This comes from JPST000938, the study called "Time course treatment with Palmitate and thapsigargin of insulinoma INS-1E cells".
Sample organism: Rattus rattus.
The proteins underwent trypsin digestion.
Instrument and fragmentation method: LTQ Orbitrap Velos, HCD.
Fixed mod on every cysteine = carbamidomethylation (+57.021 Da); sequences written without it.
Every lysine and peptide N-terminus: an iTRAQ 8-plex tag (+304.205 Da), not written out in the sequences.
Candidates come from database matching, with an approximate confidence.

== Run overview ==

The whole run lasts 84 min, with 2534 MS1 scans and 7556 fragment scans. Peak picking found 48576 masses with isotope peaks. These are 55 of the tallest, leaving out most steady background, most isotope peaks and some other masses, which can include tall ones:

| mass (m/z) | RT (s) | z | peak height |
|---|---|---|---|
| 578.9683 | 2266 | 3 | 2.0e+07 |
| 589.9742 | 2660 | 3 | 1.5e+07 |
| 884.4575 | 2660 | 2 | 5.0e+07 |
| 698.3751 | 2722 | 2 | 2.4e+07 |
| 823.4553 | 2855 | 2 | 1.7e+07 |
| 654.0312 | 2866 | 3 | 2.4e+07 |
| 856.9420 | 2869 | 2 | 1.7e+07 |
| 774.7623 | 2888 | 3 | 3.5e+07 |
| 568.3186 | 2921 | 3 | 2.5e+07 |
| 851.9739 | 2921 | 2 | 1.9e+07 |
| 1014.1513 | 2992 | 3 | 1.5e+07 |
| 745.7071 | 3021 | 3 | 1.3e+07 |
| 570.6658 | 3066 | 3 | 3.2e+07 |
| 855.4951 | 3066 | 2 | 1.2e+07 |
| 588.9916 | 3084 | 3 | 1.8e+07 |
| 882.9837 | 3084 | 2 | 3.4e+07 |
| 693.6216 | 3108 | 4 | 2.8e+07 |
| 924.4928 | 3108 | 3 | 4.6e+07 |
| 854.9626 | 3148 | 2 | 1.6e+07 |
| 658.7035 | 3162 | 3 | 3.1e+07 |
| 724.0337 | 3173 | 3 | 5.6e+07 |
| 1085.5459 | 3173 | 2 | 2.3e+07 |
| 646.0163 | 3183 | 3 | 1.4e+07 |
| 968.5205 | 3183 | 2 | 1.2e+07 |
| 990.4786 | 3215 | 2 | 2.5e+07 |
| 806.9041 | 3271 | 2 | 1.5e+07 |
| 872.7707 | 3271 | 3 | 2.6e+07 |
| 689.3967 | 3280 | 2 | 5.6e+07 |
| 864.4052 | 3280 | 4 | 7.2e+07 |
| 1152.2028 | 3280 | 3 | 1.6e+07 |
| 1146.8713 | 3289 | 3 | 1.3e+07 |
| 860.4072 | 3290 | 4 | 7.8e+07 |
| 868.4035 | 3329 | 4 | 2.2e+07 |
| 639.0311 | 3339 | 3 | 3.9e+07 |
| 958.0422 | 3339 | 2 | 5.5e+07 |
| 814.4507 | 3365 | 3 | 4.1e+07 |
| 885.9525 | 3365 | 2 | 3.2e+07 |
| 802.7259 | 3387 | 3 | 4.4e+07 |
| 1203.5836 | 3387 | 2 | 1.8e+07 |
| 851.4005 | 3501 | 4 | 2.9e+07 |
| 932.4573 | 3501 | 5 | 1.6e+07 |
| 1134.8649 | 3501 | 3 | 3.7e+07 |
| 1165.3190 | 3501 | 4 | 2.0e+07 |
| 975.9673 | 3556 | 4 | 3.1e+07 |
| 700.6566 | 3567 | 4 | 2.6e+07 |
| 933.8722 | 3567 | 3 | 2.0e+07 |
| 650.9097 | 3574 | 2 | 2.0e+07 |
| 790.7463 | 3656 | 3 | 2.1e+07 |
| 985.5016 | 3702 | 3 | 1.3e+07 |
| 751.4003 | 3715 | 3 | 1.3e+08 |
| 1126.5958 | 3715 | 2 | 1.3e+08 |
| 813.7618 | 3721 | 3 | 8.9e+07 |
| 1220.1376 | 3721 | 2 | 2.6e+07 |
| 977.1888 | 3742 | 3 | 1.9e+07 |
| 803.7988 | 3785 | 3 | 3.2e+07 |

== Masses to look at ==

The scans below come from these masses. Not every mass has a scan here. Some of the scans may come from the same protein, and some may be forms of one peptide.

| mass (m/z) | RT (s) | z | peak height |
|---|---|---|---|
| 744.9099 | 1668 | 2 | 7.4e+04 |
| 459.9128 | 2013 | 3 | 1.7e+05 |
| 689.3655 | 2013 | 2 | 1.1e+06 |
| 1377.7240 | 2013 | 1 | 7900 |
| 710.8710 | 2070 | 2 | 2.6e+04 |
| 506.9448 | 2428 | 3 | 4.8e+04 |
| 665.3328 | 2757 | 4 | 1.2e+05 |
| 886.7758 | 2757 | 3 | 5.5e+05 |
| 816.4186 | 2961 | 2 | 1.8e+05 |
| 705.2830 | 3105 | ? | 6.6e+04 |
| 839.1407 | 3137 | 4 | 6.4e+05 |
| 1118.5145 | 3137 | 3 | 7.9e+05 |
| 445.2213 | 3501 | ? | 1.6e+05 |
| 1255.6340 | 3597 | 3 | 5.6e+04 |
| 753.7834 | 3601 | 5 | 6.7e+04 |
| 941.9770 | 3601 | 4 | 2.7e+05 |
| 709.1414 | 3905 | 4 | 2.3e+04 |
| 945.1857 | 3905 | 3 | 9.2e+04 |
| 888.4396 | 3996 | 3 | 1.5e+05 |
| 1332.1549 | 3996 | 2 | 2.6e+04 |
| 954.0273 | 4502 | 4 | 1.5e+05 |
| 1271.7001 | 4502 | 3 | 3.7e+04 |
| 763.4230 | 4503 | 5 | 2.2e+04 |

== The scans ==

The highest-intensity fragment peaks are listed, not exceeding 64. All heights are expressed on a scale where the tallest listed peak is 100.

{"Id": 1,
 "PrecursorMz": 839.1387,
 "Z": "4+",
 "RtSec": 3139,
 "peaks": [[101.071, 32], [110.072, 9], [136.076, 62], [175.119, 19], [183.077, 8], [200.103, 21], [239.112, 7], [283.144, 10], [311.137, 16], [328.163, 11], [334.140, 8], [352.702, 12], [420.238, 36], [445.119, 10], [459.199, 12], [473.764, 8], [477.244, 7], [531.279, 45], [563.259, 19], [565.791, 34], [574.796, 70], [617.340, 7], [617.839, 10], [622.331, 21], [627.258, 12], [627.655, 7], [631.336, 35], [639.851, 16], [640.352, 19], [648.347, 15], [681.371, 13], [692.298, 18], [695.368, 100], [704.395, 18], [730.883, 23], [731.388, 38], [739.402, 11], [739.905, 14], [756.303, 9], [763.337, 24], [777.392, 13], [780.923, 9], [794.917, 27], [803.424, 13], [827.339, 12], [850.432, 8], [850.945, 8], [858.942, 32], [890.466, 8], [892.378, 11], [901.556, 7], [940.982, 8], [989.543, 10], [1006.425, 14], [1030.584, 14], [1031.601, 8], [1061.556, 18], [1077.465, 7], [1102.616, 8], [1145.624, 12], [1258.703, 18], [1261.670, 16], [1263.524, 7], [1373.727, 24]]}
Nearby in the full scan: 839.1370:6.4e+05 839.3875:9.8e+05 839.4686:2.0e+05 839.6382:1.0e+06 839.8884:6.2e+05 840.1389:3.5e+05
Peak identities:
- 695.368: b(9)++
- 574.796: b(7)++
- 136.076: immonium Y
- 531.279: b(6)++
- 731.388: b(10)++ M+1
- 631.336: b(8)++
- 565.791: b(7)-H2O++
- 101.071: immonium Q
- 858.942: b(12)++
- 794.917: b(11)++
- 763.337: y(6)-CH4SO
- 730.883: b(10)++
- 622.331: b(8)-H2O++
- 200.103: int(QA)
- 175.119: y(1)
- 563.259: y(4)-CH4SO
- 704.395: b(3)
- 1061.556: b(6)
- 692.298: y(5)-CH4SO
- 311.137: int(YF)
- 1261.670: b(8)
- 1006.425: y(8)-CH4SO
- 352.702: b(3)++
- 627.258: y(4)
- 827.339: y(6)
- 328.163: int(QAQ)
- 892.378: y(7)-CH4SO
- 283.144: int(YF-CO)
- 756.303: y(5)
- 334.140: int(FAD)
- 850.432: b(12)-NH3++
- 473.764: b(5)++
- 850.945: b(12)-NH3++ M+1
- 1263.524: y(11)-CH4SO
- 1077.465: y(9)-CH4SO
Suggested sequence: RQDLEDSLQAQQYFADANEAESW(diox)M(ox)R
Conf.: fairly confident
From: Spectrin alpha chain, non-erythrocytic 1 (Sptan1, P16086, Rattus norvegicus)

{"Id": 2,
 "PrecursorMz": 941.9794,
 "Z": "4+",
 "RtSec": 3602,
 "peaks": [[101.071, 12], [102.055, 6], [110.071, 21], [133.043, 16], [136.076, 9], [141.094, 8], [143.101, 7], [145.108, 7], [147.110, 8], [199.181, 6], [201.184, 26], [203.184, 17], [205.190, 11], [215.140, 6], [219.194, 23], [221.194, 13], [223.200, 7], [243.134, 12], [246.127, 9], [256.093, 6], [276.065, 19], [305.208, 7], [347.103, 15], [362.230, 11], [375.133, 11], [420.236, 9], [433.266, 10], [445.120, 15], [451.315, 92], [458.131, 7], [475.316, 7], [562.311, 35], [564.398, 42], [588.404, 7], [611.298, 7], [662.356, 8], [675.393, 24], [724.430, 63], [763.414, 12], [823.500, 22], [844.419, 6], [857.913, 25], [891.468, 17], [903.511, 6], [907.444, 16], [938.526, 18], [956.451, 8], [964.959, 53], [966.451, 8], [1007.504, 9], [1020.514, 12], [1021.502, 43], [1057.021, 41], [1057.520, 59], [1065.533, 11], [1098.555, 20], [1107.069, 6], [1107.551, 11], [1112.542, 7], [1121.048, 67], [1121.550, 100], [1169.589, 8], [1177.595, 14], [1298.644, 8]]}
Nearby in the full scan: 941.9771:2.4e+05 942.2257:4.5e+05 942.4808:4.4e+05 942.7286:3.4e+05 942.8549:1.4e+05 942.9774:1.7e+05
Peak identities:
- 1121.550: b(19)++ M+1
- 451.315: y(1)
- 1121.048: b(19)++
- 724.430: y(3)
- 1057.520: b(18)++ M+1
- 964.959: b(16)++
- 1021.502: b(17)++
- 564.398: y(2)
- 1057.021: b(18)++
- 562.311: b(3)
- 857.913: b(14)++
- 675.393: b(4)
- 823.500: y(4)
- 110.071: immonium H
- 1098.555: y(6)
- 276.065: int(CD)
- 938.526: y(5)
- 891.468: b(6)
- 133.043: immonium C(cam)
- 907.444: b(15)++
- 347.103: int(ACD)
- 1177.595: b(20)++
- 243.134: int(EI)
- 1020.514: b(7)
- 101.071: immonium Q
- 362.230: b(1)
- 375.133: int(CDV)
- 433.266: b(2)
- 1169.589: y(7)
- 1298.644: y(8)
- 956.451: b(16)-NH3++
- 1112.542: b(19)-NH3++
- 305.208: intact tag
- 102.055: immonium E
- 215.140: int(EI-CO)
Suggested sequence: GAEISEENSEGGLHVDLAQIIEACDVCLK
Conf.: confident
From: Eukaryotic translation initiation factor 3 subunit M (Eif3m, A6HNV6, Rattus norvegicus)

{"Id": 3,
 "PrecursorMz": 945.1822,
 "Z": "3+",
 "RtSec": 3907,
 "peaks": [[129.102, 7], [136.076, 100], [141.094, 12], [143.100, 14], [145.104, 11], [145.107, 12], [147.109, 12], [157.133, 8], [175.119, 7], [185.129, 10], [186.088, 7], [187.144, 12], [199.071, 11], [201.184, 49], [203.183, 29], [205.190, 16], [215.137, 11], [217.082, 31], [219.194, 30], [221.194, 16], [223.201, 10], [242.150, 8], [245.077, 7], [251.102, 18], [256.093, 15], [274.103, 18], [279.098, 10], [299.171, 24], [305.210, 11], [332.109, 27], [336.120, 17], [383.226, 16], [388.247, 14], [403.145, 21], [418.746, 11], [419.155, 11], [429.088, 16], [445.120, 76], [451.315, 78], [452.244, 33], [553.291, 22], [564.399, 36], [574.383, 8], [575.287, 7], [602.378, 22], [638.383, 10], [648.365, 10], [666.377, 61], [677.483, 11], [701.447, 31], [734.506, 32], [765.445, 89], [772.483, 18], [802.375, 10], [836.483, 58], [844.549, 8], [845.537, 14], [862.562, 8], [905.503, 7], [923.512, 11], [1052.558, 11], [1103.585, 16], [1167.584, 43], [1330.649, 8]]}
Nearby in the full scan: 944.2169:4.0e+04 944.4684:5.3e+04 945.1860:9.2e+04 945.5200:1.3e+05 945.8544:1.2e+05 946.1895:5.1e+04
Peak identities:
- 136.076: immonium Y
- 765.445: b(4)
- 451.315: y(1)
- 666.377: b(3)
- 836.483: b(5)
- 1167.584: b(8)
- 564.399: y(2)
- 452.244: b(1)
- 734.506: y(4)
- 701.447: b(4)-CH4SO
- 217.082: int(SE)
- 332.109: int(SED)
- 299.171: int(IQG)
- 602.378: b(3)-CH4SO
- 553.291: b(2)
- 403.145: int(ASED)
- 772.483: b(5)-CH4SO
- 274.103: int(GDT)
- 251.102: int(DY-CO)
- 336.120: int(DYG)
- 1103.585: b(8)-CH4SO
- 256.093: int(GDT-H2O)
- 845.537: y(5)-NH3
- 187.144: int(TL-CO)
- 923.512: b(6)
- 199.071: int(SE-H2O)
- 305.210: intact tag
- 677.483: y(3)
- 215.137: int(TL)
- 1052.558: b(7)
- 638.383: a(3)
- 648.365: b(3)-H2O
- 279.098: int(DY)
- 185.129: int(LA)
- 242.150: int(IQ)
- 1330.649: b(9)
- 862.562: y(5)
- 157.133: int(LA-CO)
- 905.503: b(6)-H2O
- 186.088: int(QG)
- 245.077: int(ED)
Suggested sequence: M(ox)TLVASEDYGDTLAAIQGLLK
Conf.: confident
From: Spectrin alpha chain, non-erythrocytic 1 (Sptan1, P16086, Rattus norvegicus)

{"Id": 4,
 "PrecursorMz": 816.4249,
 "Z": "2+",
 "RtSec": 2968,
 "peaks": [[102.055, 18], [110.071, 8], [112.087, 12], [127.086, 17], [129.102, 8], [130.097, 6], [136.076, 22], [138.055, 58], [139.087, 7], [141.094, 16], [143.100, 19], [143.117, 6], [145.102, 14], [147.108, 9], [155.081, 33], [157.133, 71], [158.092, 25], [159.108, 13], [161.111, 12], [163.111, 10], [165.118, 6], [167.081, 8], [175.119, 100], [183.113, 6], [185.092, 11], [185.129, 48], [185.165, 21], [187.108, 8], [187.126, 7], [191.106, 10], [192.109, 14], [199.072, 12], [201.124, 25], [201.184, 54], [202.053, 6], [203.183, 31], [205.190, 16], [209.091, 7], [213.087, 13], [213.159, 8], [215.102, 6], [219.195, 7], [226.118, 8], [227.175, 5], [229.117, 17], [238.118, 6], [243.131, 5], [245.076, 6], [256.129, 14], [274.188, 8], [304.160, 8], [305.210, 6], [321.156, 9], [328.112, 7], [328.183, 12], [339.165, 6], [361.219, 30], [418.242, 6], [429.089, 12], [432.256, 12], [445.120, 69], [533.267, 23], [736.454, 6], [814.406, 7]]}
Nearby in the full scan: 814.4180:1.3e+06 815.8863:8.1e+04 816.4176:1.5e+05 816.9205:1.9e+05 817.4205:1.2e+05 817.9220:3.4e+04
Peak identities: -
Suggested sequence: unidentified

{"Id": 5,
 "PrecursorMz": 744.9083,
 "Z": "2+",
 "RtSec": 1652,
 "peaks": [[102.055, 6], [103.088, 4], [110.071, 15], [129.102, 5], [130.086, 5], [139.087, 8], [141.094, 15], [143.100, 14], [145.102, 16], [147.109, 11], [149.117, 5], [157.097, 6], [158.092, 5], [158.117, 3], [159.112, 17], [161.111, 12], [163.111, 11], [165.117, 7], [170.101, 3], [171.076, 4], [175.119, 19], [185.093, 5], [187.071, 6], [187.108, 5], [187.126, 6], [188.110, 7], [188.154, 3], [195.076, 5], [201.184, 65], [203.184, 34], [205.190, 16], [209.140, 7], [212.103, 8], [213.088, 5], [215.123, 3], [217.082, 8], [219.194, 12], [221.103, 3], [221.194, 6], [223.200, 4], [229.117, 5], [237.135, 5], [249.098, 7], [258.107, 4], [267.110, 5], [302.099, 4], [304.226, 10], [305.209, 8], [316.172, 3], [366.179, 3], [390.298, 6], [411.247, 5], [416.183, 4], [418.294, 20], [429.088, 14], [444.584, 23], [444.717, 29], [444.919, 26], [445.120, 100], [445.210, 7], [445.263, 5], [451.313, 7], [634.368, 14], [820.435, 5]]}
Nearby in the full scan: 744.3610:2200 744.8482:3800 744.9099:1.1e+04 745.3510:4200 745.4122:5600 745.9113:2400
Peak identities: -
Suggested sequence: unknown

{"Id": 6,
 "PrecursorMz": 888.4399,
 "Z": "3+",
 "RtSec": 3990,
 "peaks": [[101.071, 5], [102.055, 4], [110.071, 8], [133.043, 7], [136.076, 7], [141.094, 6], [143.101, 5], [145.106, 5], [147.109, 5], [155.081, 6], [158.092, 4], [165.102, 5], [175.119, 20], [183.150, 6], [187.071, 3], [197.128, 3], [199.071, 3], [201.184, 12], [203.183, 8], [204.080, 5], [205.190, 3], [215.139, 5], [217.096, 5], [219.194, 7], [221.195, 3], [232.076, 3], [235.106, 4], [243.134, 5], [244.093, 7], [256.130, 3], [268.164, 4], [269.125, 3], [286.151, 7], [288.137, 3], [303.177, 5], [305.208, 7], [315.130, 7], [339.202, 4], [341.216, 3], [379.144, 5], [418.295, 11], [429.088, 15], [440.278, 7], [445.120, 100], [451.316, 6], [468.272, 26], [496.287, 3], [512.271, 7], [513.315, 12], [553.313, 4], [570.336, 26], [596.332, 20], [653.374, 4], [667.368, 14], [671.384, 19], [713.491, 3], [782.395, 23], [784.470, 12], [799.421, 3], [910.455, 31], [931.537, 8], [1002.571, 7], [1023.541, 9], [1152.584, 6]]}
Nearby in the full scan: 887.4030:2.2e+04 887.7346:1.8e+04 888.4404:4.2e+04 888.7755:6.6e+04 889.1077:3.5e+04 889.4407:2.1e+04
Peak identities:
- 910.455: b(5)
- 570.336: y(5)
- 468.272: b(1)
- 782.395: b(4)
- 596.332: b(2)
- 175.119: y(1)
- 671.384: y(6)
- 667.368: b(3)
- 784.470: y(7)
- 513.315: y(4)
- 1023.541: b(6)
- 931.537: y(8)
- 133.043: immonium C(cam)
- 286.151: y(2)-NH3
- 315.130: int(QAD)
- 136.076: immonium Y
- 1002.571: y(9)
- 244.093: int(DQ)
- 440.278: a(1)
- 305.208: intact tag
- 155.081: int(GP)
- 1152.584: b(7)
- 101.071: immonium Q
- 303.177: y(2)
- 379.144: int(FCA)
- 243.134: int(LE)
- 204.080: int(CA-CO)
- 215.139: int(LT)
- 339.202: int(PLQ)
- 102.055: immonium E
- 653.374: y(6)-H2O
- 158.092: y(1)-NH3
- 553.313: y(5)-NH3
- 268.164: int(GPL)
- 232.076: int(CA)
- 187.071: int(AD)
- 496.287: y(4)-NH3
- 197.128: int(LT-H2O)
- 256.130: int(TGP)
Suggested sequence: YQADQLESDFCAFLTGPLQR
Conf.: confident
From: Centromere protein O (Cenpo, A0ABK0L5X7, Rattus norvegicus)

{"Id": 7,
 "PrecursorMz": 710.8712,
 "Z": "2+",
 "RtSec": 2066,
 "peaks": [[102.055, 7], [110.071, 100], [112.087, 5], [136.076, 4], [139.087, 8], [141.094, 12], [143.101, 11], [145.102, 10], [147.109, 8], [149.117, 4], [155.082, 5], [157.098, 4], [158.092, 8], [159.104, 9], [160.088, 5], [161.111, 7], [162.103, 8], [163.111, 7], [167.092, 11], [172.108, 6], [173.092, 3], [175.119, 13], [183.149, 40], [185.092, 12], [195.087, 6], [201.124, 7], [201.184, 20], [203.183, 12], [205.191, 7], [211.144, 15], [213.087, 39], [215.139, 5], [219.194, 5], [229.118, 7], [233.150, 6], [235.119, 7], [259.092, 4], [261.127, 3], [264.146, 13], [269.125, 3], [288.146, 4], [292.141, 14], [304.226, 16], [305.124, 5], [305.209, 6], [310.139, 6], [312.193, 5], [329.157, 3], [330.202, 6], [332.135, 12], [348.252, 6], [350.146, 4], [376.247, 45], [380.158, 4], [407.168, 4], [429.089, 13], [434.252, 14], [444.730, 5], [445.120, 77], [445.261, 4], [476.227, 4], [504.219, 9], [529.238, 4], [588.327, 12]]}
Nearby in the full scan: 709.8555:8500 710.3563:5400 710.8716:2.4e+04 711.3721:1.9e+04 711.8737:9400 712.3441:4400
Peak identities:
- 110.071: immonium H
- 376.247: b(1)
- 292.141: int(PGH)
- 588.327: b(3)
- 504.219: int(PDPGH)
- 102.055: y(1)-H2O
- 348.252: a(1)
- 310.139: int(PDP)
- 330.202: y(3)
- 305.209: intact tag
- 233.150: y(2)
- 312.193: y(3)-H2O
- 215.139: y(2)-H2O
- 350.146: int(HPD)
- 407.168: int(DPGH)
Suggested sequence: APDPGHPDPLT
Conf.: fairly confident
From: F-BAR and double SH3 domains protein 1 (Fchsd1, A6J3E2, Rattus norvegicus)

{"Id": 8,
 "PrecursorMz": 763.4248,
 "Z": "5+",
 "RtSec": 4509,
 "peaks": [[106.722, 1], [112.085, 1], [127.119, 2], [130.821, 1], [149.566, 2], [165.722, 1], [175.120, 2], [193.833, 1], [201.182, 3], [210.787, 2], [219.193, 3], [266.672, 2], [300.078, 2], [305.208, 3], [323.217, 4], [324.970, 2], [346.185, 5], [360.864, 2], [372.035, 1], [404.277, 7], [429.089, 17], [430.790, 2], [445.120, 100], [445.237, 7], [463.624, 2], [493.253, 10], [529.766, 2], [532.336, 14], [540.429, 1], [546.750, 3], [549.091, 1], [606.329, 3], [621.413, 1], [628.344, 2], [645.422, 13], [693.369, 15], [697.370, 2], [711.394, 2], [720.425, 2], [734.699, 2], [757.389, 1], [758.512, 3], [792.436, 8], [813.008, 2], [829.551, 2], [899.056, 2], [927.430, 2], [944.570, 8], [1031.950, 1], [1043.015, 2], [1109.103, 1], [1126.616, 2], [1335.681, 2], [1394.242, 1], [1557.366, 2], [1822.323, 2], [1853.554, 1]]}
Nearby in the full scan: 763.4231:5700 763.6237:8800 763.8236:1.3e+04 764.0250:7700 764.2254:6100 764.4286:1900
Peak identities:
- 693.369: y(6)
- 532.336: b(2)
- 645.422: b(3)
- 493.253: y(4)
- 944.570: b(6)
- 792.436: y(7)
- 404.277: b(1)
- 346.185: y(3)
- 606.329: y(5)
- 305.208: intact tag
- 758.512: b(4)
- 175.120: y(1)
- 1335.681: y(12)
- 1126.616: b(16)++
- 829.551: b(5)
- 720.425: int(GKET)
- 112.085: immonium R-NH3
Suggested sequence: VQLLADPTGAFGKETDLLLDDSLVSLFGNR
Conf.: fairly confident
From: Peroxiredoxin-5, mitochondrial (Prdx5, Q9R063, Rattus norvegicus)

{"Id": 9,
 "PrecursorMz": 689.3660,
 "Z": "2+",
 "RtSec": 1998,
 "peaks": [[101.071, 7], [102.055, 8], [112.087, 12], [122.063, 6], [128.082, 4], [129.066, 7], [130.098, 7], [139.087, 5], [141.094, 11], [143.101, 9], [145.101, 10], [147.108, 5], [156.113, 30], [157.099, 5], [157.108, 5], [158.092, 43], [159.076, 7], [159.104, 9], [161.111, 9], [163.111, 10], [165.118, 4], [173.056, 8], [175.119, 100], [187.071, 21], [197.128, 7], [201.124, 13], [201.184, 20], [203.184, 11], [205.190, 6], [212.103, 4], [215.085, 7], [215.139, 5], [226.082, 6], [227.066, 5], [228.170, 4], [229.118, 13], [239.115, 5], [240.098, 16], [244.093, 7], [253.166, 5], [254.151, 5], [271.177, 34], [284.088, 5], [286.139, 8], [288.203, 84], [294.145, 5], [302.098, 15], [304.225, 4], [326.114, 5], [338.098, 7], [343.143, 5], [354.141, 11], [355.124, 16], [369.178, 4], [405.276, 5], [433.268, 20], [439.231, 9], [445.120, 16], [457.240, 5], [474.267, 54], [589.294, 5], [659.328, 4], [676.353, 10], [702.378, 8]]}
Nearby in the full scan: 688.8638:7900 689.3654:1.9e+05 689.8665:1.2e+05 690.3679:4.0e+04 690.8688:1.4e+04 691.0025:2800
Peak identities:
- 175.119: y(1)
- 288.203: y(2)
- 474.267: y(4)
- 158.092: y(1)-NH3
- 271.177: y(2)-NH3
- 187.071: int(GE)
- 433.268: b(1)
- 302.098: int(DGE)
- 201.124: int(DL-CO)
- 229.118: int(DL)
- 112.087: immonium R-NH3
- 676.353: b(3)
- 102.055: immonium E
- 286.139: int(LDG)
- 702.378: y(6)
- 173.056: int(DG)
- 244.093: int(QD)
- 101.071: immonium Q
- 159.076: int(GE-CO)
- 457.240: y(4)-NH3
- 589.294: y(5)
- 405.276: a(1)
- 157.108: y(1)-H2O
- 284.088: int(DGE-H2O)
- 659.328: b(3)-NH3
Suggested sequence: QQDLDGELR
Conf.: confident
From: Cell division cycle 5-like protein (Cdc5l, O08837, Rattus norvegicus)

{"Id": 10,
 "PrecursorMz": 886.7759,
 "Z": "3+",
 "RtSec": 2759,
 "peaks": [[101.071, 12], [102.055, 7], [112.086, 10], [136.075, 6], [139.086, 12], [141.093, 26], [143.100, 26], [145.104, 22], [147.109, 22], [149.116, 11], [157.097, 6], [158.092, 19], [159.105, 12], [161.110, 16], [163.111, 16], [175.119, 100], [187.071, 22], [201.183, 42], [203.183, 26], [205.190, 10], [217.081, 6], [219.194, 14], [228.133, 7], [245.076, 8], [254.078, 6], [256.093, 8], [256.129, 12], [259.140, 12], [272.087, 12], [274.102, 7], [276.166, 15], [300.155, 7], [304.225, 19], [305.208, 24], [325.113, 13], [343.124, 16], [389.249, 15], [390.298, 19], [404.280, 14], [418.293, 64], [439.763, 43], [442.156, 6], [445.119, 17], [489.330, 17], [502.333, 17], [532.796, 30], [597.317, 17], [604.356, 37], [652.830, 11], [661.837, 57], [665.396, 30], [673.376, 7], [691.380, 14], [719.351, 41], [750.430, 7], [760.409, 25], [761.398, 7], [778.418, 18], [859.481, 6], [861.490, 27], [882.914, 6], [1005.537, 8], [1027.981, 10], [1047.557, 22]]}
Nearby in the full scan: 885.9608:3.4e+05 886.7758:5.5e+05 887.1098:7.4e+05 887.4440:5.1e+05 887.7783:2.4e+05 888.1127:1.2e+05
Peak identities:
- 175.119: y(1)
- 418.293: b(1)
- 661.837: y(11)++
- 439.763: y(7)++
- 719.351: y(12)++
- 604.356: b(3)
- 532.796: y(9)++
- 665.396: y(5)
- 861.490: y(7)-NH3
- 760.409: b(5)-H2O
- 305.208: intact tag
- 1047.557: y(9)-NH3
- 187.071: int(AD)
- 158.092: y(1)-NH3
- 390.298: a(1)
- 778.418: b(5)
- 502.333: y(4)
- 489.330: b(2)
- 597.317: y(10)++
- 276.166: y(2)
- 389.249: y(3)
- 259.140: y(2)-NH3
- 101.071: immonium Q
- 652.830: y(11)-H2O++
- 112.086: immonium R-NH3
- 1027.981: y(18)++
- 256.093: int(ADS-H2O)
- 245.076: int(DE)
- 1005.537: b(7)
- 750.430: a(5)
- 228.133: int(VQ)
- 673.376: b(4)-H2O
- 274.102: int(ADS)
- 102.055: immonium E
- 217.081: int(TD)
- 882.914: y(15)-NH3++
- 859.481: b(6)-H2O
- 136.075: immonium Y
Suggested sequence: IADSSVQTDDEEGEGRYLLTR
Conf.: confident
From: RCG25274, isoform CRA_a (Bsn, A6I338, Rattus norvegicus)

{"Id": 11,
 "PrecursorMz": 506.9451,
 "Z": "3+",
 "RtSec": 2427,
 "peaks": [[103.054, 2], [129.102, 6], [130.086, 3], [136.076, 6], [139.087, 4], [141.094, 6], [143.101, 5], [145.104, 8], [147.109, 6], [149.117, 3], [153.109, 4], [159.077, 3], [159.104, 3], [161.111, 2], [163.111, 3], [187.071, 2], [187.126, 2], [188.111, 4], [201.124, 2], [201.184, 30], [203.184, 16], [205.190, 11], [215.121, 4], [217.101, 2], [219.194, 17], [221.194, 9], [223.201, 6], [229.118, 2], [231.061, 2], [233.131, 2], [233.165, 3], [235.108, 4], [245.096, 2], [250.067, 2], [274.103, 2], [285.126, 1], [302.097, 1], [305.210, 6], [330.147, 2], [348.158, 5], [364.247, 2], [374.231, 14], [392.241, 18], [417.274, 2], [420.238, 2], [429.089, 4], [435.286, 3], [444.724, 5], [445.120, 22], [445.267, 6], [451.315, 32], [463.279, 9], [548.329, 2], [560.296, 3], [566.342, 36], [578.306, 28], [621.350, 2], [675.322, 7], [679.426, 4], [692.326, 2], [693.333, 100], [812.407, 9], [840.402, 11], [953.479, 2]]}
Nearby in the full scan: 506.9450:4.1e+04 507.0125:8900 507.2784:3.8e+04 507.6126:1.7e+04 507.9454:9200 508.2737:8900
Peak identities:
- 693.333: b(4)
- 566.342: y(2)
- 451.315: y(1)
- 578.306: b(3)
- 392.241: b(1)
- 840.402: b(5)
- 463.279: b(2)
- 812.407: a(5)
- 675.322: b(4)-H2O
- 305.210: intact tag
- 445.267: b(2)-H2O
- 679.426: y(3)
- 435.286: a(2)
- 159.077: int(AD-CO)
- 560.296: b(3)-H2O
- 548.329: y(2)-H2O
- 229.118: int(ID)
- 231.061: int(DD)
- 364.247: a(1)
- 187.071: int(AD)
- 201.124: int(ID-CO)
- 953.479: b(6)
- 302.097: int(ADD)
Suggested sequence: SADDFIDK
Conf.: confident
From: Nck-associated protein 1 (Nckap1, P55161, Rattus norvegicus)

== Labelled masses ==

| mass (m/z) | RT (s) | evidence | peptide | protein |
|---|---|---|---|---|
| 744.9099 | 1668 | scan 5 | not assigned | - |
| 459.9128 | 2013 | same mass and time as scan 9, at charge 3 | QQDLDGELR | Cdc5l |
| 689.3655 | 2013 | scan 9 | QQDLDGELR | Cdc5l |
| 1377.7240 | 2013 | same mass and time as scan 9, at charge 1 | QQDLDGELR | Cdc5l |
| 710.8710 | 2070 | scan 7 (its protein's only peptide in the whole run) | APDPGHPDPLT | Fchsd1 (rests on one peptide) |
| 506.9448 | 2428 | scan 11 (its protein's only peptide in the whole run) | SADDFIDK | Nckap1 (rests on one peptide) |
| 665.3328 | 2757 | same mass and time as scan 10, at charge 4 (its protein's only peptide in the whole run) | IADSSVQTDDEEGEGRYLLTR | Bsn (rests on one peptide) |
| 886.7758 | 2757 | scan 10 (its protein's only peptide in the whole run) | IADSSVQTDDEEGEGRYLLTR | Bsn (rests on one peptide) |
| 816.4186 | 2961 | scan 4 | not assigned | - |
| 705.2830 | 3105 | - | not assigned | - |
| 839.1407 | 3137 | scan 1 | RQDLEDSLQAQQYFADANEAESW(diox)M(ox)R | Sptan1 |
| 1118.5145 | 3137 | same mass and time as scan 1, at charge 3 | RQDLEDSLQAQQYFADANEAESW(diox)M(ox)R | Sptan1 |
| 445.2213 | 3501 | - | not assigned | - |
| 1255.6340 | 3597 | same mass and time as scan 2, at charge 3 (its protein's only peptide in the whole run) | GAEISEENSEGGLHVDLAQIIEACDVCLK | Eif3m (rests on one peptide) |
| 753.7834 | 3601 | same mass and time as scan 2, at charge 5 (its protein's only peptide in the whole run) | GAEISEENSEGGLHVDLAQIIEACDVCLK | Eif3m (rests on one peptide) |
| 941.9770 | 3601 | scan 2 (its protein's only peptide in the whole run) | GAEISEENSEGGLHVDLAQIIEACDVCLK | Eif3m (rests on one peptide) |
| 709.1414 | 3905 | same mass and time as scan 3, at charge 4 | M(ox)TLVASEDYGDTLAAIQGLLK | Sptan1 |
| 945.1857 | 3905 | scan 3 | M(ox)TLVASEDYGDTLAAIQGLLK | Sptan1 |
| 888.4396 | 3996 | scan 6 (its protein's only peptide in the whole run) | YQADQLESDFCAFLTGPLQR | Cenpo (rests on one peptide) |
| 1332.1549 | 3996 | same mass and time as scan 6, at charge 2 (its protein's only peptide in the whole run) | YQADQLESDFCAFLTGPLQR | Cenpo (rests on one peptide) |
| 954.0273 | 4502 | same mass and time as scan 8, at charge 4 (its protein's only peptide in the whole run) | VQLLADPTGAFGKETDLLLDDSLVSLFGNR | Prdx5 (rests on one peptide) |
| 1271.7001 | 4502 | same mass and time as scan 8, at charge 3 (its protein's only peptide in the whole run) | VQLLADPTGAFGKETDLLLDDSLVSLFGNR | Prdx5 (rests on one peptide) |
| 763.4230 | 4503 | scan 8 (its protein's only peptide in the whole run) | VQLLADPTGAFGKETDLLLDDSLVSLFGNR | Prdx5 (rests on one peptide) |

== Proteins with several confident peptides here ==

- Scans 1 and 3: 2 peptides of Spectrin alpha chain, non-erythrocytic 1 (Sptan1, P16086, Rattus norvegicus). These scans cover residues 883-907 and 1890-1910 of its 2472 residues.